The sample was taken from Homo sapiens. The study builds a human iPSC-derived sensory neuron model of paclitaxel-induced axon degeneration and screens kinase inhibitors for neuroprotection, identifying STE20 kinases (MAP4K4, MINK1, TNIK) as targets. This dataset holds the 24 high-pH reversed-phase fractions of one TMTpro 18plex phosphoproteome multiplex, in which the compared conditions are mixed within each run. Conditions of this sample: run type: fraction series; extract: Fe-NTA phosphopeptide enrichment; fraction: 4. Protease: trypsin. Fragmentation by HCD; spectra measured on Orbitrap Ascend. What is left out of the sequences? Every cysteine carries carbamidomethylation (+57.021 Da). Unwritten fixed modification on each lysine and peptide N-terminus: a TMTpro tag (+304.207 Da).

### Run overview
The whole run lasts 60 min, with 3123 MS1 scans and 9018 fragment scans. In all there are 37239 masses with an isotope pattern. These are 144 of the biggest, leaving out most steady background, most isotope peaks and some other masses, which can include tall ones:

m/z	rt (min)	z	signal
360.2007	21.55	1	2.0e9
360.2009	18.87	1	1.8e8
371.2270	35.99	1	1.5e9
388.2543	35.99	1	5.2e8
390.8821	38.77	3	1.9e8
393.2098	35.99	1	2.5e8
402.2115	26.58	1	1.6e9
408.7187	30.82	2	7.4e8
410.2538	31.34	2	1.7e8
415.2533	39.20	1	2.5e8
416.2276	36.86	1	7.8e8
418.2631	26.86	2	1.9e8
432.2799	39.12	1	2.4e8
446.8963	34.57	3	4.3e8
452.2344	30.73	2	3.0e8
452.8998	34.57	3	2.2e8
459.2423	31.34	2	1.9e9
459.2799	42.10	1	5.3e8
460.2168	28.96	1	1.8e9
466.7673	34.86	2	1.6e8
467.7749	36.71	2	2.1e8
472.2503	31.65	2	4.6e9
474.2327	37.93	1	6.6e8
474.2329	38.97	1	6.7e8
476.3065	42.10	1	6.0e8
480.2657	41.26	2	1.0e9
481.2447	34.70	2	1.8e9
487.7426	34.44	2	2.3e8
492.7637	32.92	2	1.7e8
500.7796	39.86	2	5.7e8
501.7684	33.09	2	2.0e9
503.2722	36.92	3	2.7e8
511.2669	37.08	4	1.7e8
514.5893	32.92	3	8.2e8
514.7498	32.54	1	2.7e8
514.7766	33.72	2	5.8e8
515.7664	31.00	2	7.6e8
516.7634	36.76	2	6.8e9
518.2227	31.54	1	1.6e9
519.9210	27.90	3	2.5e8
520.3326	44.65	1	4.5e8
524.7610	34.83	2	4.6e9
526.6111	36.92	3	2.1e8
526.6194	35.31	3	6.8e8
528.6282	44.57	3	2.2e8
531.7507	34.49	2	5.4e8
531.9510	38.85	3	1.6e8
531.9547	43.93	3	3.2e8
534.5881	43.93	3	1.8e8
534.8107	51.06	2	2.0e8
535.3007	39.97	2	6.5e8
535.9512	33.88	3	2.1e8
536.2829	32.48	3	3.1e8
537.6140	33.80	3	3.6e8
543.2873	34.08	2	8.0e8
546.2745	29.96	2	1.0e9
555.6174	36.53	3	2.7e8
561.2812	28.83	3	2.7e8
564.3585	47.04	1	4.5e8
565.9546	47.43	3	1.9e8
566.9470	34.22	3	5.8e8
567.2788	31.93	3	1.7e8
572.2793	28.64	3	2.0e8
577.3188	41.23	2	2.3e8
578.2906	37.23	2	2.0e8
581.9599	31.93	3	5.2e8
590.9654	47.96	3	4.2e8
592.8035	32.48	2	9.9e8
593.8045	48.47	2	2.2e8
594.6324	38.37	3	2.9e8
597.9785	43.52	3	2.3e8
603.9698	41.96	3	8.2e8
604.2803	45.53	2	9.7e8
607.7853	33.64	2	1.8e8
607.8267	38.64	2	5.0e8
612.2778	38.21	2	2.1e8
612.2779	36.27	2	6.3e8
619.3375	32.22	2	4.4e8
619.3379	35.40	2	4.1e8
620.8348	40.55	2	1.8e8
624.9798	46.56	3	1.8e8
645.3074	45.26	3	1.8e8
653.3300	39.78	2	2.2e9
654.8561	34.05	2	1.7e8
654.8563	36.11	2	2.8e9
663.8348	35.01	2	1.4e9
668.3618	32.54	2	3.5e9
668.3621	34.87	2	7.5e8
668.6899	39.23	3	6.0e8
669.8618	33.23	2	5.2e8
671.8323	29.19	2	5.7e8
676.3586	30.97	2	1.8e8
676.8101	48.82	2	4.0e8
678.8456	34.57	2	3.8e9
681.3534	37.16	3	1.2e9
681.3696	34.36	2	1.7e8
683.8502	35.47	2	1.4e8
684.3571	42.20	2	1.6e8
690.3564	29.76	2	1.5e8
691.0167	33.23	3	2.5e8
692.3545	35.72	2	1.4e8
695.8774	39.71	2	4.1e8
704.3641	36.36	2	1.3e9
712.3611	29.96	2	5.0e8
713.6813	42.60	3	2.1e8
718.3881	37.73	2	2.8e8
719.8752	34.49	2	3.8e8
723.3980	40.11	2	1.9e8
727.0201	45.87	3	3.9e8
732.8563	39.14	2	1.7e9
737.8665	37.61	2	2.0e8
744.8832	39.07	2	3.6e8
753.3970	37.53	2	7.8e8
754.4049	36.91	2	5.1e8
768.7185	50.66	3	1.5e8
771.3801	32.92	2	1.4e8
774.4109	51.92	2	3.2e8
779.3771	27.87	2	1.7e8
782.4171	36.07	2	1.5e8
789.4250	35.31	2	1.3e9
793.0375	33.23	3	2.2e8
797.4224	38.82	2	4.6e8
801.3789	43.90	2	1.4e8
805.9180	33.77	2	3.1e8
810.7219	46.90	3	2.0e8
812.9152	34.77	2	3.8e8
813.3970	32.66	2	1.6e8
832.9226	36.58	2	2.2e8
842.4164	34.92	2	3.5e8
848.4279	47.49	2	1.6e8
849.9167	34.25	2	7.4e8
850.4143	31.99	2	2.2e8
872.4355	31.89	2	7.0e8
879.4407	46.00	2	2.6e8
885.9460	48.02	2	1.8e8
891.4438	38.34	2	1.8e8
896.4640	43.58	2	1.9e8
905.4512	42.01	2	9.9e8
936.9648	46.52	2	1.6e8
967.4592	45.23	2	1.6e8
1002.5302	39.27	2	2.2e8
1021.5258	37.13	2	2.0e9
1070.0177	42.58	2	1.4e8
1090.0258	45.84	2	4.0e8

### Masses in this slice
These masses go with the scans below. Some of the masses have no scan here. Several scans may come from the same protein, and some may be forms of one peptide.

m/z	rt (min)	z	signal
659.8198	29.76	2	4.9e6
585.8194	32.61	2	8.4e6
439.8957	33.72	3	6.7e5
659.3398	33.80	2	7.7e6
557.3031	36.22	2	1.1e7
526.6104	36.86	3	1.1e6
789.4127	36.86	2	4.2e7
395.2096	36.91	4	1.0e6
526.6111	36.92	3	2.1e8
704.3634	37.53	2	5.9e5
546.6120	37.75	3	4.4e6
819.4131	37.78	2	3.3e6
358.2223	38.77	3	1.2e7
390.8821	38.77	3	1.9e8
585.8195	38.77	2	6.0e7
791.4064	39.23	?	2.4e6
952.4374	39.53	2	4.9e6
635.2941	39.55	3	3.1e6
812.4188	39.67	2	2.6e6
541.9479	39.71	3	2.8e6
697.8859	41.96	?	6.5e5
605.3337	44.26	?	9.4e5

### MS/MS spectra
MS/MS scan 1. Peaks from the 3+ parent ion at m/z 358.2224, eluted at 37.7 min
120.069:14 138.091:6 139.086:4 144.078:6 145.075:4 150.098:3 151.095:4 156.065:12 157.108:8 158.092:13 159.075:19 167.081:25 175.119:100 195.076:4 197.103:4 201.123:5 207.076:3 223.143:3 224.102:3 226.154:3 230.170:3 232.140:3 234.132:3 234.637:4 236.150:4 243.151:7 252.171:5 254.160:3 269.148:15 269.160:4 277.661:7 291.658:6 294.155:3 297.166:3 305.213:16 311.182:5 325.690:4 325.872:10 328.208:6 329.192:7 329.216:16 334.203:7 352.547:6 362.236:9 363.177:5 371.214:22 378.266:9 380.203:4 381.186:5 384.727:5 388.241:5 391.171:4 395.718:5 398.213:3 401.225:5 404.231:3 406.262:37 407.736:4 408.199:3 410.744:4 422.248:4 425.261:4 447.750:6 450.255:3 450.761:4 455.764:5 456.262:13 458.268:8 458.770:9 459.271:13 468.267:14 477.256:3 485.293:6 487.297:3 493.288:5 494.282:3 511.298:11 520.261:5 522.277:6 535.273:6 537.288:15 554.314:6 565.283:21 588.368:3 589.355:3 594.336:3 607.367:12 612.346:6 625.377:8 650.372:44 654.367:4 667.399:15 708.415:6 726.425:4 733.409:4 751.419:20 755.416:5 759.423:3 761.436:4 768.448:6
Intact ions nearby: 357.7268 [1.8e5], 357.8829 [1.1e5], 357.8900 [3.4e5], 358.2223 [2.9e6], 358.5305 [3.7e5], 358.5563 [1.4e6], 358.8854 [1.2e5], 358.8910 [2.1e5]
Peak annotations: 175.119 y1, 388.241 y3, 485.293 y4, 243.151 y4^2, 554.314 y5, 277.661 y5^2, 667.399 y6, 334.203 y6^2, 406.262 b1, 588.368 b3, 157.108 y1-H2O, 158.092 y1-NH3, 371.214 y3-NH3, 468.267 y4-NH3, 234.637 y4-NH3^2, 537.288 y5-NH3, 269.148 y5-NH3^2, 650.372 y6-NH3, 325.690 y6-NH3^2, 378.266 a1, 352.547 parent-NH3^3, 224.102 internal S(-h2o)PG, 311.182 internal PGR, 380.203 internal S(-h2o)PGR, 305.213 tag ion
Match: TLS(-h2o)PGRR
Chance of being right: 90%

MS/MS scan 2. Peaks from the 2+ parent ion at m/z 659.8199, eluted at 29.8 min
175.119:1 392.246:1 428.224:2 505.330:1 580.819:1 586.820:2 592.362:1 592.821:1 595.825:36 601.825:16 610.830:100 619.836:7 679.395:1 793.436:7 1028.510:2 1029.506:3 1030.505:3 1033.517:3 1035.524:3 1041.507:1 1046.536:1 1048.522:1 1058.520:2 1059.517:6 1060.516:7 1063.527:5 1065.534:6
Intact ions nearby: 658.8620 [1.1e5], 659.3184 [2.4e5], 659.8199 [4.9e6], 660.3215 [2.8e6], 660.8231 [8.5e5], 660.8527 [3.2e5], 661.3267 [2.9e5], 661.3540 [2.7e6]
Peak annotations: 175.119 y1, 392.246 b1, 505.330 b2, 592.362 b3, 679.395 b4, 793.436 b5, 428.224 y4-H3PO4, 1046.536 b8-H3PO4, 610.830 parent-H3PO4^2
Match: SLSSNPS(ph)SR
Chance of being right: 55%
Other possibilities: SLSSNPSS(ph)R (45%)
These differ only in where the modification sits.

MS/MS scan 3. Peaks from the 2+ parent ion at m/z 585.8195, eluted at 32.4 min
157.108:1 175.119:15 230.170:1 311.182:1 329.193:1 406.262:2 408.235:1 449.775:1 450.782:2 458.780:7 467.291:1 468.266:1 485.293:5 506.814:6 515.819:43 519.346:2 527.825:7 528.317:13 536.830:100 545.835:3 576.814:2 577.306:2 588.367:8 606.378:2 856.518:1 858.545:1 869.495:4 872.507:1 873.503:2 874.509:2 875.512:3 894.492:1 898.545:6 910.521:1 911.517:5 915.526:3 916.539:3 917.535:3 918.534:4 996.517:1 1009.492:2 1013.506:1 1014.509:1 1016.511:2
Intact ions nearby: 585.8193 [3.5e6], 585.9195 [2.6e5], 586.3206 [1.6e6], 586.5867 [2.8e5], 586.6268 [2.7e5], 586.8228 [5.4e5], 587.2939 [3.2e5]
Against scan 1, the neutral mass is about 97.98 Da heavier. Shared peaks include scan 1's b1, y1 and y4.
Peak annotations: 175.119 y1, 485.293 y4, 406.262 b1, 519.346 b2, 996.517 b6, 157.108 y1-H2O, 468.266 y4-NH3, 588.367 b3-H3PO4, 898.545 b6-H3PO4, 449.775 b6-H3PO4^2, 536.830 parent-H3PO4^2, 576.814 parent-H2O^2, 577.306 parent-NH3^2, 311.182 internal PGR
Match: TLS(ph)PGRR
Chance of being right: 95%

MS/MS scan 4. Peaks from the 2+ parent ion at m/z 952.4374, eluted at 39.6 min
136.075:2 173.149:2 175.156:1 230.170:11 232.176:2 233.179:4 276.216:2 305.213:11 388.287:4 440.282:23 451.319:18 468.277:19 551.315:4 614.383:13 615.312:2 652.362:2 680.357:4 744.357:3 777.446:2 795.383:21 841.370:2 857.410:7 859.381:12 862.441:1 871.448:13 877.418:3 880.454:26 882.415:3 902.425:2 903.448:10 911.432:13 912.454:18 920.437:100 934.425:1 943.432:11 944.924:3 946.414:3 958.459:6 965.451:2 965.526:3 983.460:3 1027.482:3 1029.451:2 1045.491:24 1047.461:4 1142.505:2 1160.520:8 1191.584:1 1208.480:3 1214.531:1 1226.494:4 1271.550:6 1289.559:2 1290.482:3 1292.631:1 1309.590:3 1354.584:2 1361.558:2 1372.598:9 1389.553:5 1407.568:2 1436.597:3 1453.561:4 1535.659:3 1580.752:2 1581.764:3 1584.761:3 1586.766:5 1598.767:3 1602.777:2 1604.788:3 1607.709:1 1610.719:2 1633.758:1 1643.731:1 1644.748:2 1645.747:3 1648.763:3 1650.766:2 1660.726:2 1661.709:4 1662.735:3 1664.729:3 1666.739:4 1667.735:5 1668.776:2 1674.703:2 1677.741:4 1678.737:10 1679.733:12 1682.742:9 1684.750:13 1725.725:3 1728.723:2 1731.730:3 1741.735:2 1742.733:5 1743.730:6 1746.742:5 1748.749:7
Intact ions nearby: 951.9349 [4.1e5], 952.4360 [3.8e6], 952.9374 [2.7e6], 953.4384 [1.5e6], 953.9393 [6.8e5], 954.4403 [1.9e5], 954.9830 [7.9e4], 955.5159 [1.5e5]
Peak annotations: 451.319 y1, 614.383 y2, 857.410 y3, 958.459 y4, 1045.491 y5, 1160.520 y6, 1289.559 y7, 1436.597 y8, 468.277 b1, 615.312 b2, 744.357 b3, 859.381 b4, 946.414 b5, 1047.461 b6, 1290.482 b7, 1453.561 b8, 1027.482 y5-H2O, 1142.505 y6-H2O, 1271.550 y7-H2O, 1372.598 y8-CH4SO, 551.315 b2-CH4SO, 680.357 b3-CH4SO, 795.383 b4-CH4SO, 841.370 b4-H2O, 882.415 b5-CH4SO, 983.460 b6-CH4SO, 1029.451 b6-H2O, 1226.494 b7-CH4SO, 1389.553 b8-CH4SO, 440.282 a1, 903.448 parent-H3PO4^2, 920.437 parent-CH4SO^2, 943.432 parent-H2O^2, 136.075 immonium Y, 305.213 tag ion
Match: YM(ox)EDSTY(ph)YK
Chance of being right: 99%

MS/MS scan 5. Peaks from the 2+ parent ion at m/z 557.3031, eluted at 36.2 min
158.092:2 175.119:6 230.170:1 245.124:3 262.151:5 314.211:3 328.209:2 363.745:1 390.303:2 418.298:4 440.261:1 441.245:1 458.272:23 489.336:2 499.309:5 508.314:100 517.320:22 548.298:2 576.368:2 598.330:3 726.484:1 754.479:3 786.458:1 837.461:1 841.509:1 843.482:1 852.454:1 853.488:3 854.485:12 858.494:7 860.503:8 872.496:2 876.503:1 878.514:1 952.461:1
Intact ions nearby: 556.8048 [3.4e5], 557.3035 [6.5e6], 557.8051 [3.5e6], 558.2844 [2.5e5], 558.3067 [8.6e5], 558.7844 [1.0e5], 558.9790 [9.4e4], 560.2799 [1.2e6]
Peak annotations: 175.119 y1, 262.151 y2, 458.272 y4, 418.298 b1, 489.336 b2, 852.454 b5, 158.092 y1-NH3, 245.124 y2-NH3, 440.261 y4-H2O, 441.245 y4-NH3, 598.330 y6-H3PO4, 754.479 b5-H3PO4, 841.509 b6-H3PO4, 390.303 a1, 508.314 parent-H3PO4^2, 548.298 parent-H2O^2
Match: IAS(ph)PVSR
Chance of being right: 99%

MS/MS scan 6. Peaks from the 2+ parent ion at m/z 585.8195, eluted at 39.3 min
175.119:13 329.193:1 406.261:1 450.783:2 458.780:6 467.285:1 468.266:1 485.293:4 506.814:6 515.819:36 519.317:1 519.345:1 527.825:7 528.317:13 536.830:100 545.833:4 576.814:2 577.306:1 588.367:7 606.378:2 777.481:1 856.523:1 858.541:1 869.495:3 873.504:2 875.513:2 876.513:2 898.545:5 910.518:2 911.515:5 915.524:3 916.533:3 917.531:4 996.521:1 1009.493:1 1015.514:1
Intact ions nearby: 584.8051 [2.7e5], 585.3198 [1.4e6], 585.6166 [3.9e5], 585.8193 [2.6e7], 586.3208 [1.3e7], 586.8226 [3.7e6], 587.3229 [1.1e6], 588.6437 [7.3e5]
The same precursor as scan 3, but 7 min later. Shared peaks include that scan's b1, b2, b6, y1 and y4.
Peak annotations: 175.119 y1, 485.293 y4, 406.261 b1, 519.345 b2, 996.521 b6, 467.285 y4-H2O, 468.266 y4-NH3, 588.367 b3-H3PO4, 898.545 b6-H3PO4, 536.830 parent-H3PO4^2, 576.814 parent-H2O^2, 577.306 parent-NH3^2
Match: TLS(ph)PGRR
Chance of being right: 95%

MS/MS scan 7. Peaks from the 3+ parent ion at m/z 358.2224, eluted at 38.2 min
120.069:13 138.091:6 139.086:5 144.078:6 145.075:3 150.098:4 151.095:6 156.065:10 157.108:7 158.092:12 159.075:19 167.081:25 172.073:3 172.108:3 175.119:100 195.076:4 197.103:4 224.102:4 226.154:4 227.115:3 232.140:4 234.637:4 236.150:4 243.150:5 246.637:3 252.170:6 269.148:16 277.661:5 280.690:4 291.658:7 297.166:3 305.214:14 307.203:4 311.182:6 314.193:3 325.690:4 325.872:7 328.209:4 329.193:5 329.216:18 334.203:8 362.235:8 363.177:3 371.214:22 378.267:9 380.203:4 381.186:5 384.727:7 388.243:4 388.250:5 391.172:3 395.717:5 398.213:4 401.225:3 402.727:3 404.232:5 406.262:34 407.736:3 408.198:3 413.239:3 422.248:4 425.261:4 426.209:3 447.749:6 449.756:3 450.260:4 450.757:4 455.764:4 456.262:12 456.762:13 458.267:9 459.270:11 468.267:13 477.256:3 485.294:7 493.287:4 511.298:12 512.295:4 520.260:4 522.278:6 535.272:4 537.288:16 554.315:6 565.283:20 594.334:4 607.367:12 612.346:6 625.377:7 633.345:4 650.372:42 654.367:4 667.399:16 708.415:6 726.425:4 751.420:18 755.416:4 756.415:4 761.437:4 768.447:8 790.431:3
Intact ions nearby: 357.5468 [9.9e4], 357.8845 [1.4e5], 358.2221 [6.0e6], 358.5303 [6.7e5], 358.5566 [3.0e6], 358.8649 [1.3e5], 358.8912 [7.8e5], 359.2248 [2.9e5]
Same precursor as scan 1. Shared peaks include scan 1's y1, y3, y4, y4^2, y5, y5^2, y6 and y6^2.
Peak annotations: 175.119 y1, 388.243 y3, 485.294 y4, 243.150 y4^2, 554.315 y5, 277.661 y5^2, 667.399 y6, 334.203 y6^2, 406.262 b1, 157.108 y1-H2O, 158.092 y1-NH3, 314.193 y2-NH3, 371.214 y3-NH3, 468.267 y4-NH3, 234.637 y4-NH3^2, 537.288 y5-NH3, 269.148 y5-NH3^2, 650.372 y6-NH3, 325.690 y6-NH3^2, 378.267 a1, 224.102 internal S(-h2o)PG, 311.182 internal PGR, 380.203 internal S(-h2o)PGR, 305.214 tag ion
Match: TLS(-h2o)PGRR
Chance of being right: 90%

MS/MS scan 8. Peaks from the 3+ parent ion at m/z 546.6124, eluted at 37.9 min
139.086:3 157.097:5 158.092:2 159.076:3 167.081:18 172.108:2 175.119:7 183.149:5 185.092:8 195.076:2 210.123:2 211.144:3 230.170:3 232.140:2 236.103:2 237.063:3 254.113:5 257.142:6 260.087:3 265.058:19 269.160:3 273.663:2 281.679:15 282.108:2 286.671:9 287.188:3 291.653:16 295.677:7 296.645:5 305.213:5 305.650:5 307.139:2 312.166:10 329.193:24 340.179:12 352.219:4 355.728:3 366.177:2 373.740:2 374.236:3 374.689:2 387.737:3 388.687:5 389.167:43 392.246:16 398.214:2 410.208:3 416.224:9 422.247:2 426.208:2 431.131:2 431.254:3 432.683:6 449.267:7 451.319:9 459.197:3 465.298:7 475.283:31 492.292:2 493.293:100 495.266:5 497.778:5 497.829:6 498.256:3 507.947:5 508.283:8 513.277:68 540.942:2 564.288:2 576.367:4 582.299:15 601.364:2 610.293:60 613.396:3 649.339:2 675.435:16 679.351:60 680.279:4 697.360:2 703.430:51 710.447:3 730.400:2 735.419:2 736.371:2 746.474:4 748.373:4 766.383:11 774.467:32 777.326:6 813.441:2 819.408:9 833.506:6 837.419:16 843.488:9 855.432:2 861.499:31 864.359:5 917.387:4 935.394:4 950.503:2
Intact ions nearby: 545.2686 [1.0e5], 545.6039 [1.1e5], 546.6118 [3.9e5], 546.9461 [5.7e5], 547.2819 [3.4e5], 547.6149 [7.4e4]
Peak annotations: 175.119 y1, 232.140 y2, 329.193 y3, 416.224 y4, 513.277 y5, 257.142 y5^2, 680.279 y6, 777.326 y7, 389.167 y7^2, 864.359 y8, 432.683 y8^2, 935.394 y9, 392.246 b1, 493.293 b2, 703.430 b4, 774.467 b5, 861.499 b6, 158.092 y1-NH3, 312.166 y3-NH3, 398.214 y4-H2O, 495.266 y5-H2O, 582.299 y6-H3PO4, 291.653 y6-H3PO4^2, 679.351 y7-H3PO4, 340.179 y7-H3PO4^2, 766.383 y8-H3PO4, 837.419 y9-H3PO4, 917.387 y9-H2O, 459.197 y9-H2O^2, 950.503 y10-H3PO4, 475.283 b2-H2O, 843.488 b6-H2O, 465.298 a2, 675.435 a4, 746.474 a5, 833.506 a6, 819.408 parent^2, 157.097 internal SP-CO, 159.076 internal AS, 167.081 internal SP-H2O, 183.149 internal PL-CO, 185.092 internal SP, 211.144 internal PL, 237.063 internal PS(ph)-CO, 265.058 internal PS(ph), 305.213 tag ion
Match: STPLASPS(ph)PSPGR
Chance of being right: 99%

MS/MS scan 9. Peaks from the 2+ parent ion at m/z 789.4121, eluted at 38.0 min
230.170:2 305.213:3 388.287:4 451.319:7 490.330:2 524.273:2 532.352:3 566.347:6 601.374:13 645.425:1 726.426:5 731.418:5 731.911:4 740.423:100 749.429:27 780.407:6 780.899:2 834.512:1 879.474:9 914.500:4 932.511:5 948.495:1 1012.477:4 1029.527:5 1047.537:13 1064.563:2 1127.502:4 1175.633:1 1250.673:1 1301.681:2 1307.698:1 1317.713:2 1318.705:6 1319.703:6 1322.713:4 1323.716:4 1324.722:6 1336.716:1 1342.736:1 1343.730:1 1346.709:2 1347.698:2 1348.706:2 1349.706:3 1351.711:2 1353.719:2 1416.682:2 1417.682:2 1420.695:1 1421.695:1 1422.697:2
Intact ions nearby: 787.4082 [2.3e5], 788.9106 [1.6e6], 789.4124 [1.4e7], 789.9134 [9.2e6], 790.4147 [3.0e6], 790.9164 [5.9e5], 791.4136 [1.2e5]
Peak annotations: 451.319 y1, 566.347 y2, 879.474 y5, 532.352 b2, 1012.477 b6, 1127.502 b7, 948.495 y6-H3PO4, 601.374 b3-H3PO4, 914.500 b6-H3PO4, 1029.527 b7-H3PO4, 740.423 parent-H3PO4^2, 780.407 parent-H2O^2, 780.899 parent-NH3^2, 305.213 tag ion
Match: ARS(ph)PTDDK
Chance of being right: 98%

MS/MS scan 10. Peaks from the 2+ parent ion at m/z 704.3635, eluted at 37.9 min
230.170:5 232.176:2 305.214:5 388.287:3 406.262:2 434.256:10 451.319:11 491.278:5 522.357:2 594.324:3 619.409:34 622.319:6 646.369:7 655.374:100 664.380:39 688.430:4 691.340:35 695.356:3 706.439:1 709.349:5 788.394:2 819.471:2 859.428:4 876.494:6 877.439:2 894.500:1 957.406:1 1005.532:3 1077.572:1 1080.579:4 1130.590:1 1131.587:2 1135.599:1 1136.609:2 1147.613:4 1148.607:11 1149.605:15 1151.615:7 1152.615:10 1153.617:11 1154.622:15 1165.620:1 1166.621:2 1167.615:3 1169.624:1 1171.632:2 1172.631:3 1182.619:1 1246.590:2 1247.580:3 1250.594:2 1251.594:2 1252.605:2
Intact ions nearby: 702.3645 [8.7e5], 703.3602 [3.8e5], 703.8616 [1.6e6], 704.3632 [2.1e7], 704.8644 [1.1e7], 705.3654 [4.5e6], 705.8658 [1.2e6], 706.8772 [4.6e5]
Peak annotations: 451.319 y1, 522.357 y2, 619.409 y3, 434.256 b1, 491.278 b2, 622.319 b3, 957.406 b6, 688.430 y4-H3PO4, 819.471 y5-H3PO4, 876.494 y6-H3PO4, 691.340 b4-H3PO4, 788.394 b5-H3PO4, 859.428 b6-H3PO4, 406.262 a1, 594.324 a3, 655.374 parent-H3PO4^2, 695.356 parent-H2O^2, 305.214 tag ion
Match: EGMS(ph)PAK
Chance of being right: 99%

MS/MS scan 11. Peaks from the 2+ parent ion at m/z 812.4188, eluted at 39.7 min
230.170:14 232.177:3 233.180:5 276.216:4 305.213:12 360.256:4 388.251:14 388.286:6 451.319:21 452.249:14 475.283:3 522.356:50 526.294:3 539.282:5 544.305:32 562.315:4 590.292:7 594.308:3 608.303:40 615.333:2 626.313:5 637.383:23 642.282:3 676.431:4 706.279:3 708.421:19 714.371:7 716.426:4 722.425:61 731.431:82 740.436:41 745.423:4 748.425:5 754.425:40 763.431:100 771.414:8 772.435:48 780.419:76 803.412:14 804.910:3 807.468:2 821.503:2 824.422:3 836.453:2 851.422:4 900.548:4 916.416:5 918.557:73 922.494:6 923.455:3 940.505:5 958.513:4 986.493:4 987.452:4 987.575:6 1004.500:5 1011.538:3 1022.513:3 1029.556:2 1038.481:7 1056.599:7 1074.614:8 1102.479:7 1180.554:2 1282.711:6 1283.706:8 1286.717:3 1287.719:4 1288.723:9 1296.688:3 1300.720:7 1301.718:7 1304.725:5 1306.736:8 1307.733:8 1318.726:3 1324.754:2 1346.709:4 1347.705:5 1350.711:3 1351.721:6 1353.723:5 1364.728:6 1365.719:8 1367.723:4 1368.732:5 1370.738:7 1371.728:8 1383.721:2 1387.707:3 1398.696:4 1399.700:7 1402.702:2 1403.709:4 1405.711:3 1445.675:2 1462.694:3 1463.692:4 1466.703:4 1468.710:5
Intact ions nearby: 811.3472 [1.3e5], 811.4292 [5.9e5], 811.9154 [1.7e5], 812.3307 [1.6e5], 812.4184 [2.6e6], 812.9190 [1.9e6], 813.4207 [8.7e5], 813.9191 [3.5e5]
Peak annotations: 451.319 y1, 522.356 y2, 637.383 y3, 708.421 y4, 821.503 y5, 918.557 y6, 452.249 b1, 539.282 b2, 706.279 b3, 916.416 b5, 987.452 b6, 1102.479 b7, 900.548 y6-H2O, 987.575 y7-H3PO4, 1074.614 y8-H3PO4, 475.283 b2-CH4SO, 608.303 b3-H3PO4, 642.282 b3-CH4SO, 923.455 b6-CH4SO, 1004.500 b7-H3PO4, 1038.481 b7-CH4SO, 763.431 parent-H3PO4^2, 780.419 parent-CH4SO^2, 803.412 parent-H2O^2, 305.213 tag ion
Match: M(ox)SS(ph)PLADAK
Chance of being right: 99%

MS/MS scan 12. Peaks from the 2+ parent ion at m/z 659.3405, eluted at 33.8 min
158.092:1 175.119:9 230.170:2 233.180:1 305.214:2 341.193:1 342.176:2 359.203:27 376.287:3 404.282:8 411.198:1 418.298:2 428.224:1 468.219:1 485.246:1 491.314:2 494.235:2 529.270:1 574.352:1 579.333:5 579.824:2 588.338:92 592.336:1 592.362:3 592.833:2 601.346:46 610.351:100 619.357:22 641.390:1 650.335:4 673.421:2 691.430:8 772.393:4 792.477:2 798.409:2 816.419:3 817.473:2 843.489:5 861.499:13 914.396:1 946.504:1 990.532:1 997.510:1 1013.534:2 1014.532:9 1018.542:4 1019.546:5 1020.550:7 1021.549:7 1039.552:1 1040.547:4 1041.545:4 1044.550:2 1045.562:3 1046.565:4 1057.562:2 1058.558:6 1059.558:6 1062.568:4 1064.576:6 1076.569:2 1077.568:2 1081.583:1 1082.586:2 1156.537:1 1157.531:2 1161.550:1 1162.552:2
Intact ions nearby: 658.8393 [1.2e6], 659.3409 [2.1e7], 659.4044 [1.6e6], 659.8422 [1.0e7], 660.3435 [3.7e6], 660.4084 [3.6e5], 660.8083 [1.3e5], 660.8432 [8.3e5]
Peak annotations: 175.119 y1, 359.203 y3, 914.396 y8, 404.282 b1, 491.314 b2, 592.362 b3, 691.430 b4, 792.477 b5, 158.092 y1-NH3, 341.193 y3-H2O, 342.176 y3-NH3, 428.224 y4-H3PO4, 529.270 y5-H3PO4, 816.419 y8-H3PO4, 574.352 b3-H2O, 673.421 b4-H2O, 861.499 b6-H3PO4, 376.287 a1, 610.351 parent-H3PO4^2, 650.335 parent-H2O^2, 305.214 tag ion
Match: VSTVTS(ph)PSR
Chance of being right: 99%

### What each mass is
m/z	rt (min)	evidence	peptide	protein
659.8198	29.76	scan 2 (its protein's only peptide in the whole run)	SLSSNPS(ph)SR (site uncertain)	MAST3 (or a close relative) (rests on one peptide)
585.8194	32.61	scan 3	TLS(ph)PGRR	PRP4K
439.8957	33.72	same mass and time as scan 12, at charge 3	VSTVTS(ph)PSR	AHCTF1
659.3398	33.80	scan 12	VSTVTS(ph)PSR	AHCTF1
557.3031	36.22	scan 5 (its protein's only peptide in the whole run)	IAS(ph)PVSR	POLA1 (rests on one peptide)
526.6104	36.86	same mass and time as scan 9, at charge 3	ARS(ph)PTDDK	PRP4K
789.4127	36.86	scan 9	ARS(ph)PTDDK	PRP4K
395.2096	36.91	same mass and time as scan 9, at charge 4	ARS(ph)PTDDK	PRP4K
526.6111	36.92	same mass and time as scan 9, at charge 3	ARS(ph)PTDDK	PRP4K
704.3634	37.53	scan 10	EGMS(ph)PAK	PRP4K
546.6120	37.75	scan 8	STPLASPS(ph)PSPGR	AHCTF1
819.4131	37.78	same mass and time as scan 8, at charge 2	STPLASPS(ph)PSPGR	AHCTF1
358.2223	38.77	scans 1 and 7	TLS(-h2o)PGRR	PRP4K
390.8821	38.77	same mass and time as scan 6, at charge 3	TLS(ph)PGRR	PRP4K
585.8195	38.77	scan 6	TLS(ph)PGRR	PRP4K
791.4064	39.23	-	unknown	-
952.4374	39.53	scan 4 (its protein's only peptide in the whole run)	YM(ox)EDSTY(ph)YK	PTK2 (rests on one peptide)
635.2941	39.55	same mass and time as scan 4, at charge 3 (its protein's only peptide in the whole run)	YM(ox)EDSTY(ph)YK	PTK2 (rests on one peptide)
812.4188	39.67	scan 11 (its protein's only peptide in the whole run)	M(ox)SS(ph)PLADAK	NUP153 (rests on one peptide)
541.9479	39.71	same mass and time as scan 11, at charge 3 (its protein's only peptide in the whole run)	M(ox)SS(ph)PLADAK	NUP153 (rests on one peptide)
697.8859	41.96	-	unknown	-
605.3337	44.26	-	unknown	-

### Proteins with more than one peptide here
- Scans 1, 3, 6, 7, 9 and 10: 3 peptides of Serine/threonine-protein kinase PRP4 homolog (PRP4K, Q13523). These scans cover residues 90-96, 255-262 and 385-391 of its 1007 residues.
- Scans 8 and 12: 2 peptides of Protein ELYS (AHCTF1, Q8WYP5). These scans cover residues 1209-1221 and 1893-1901 of its 2266 residues.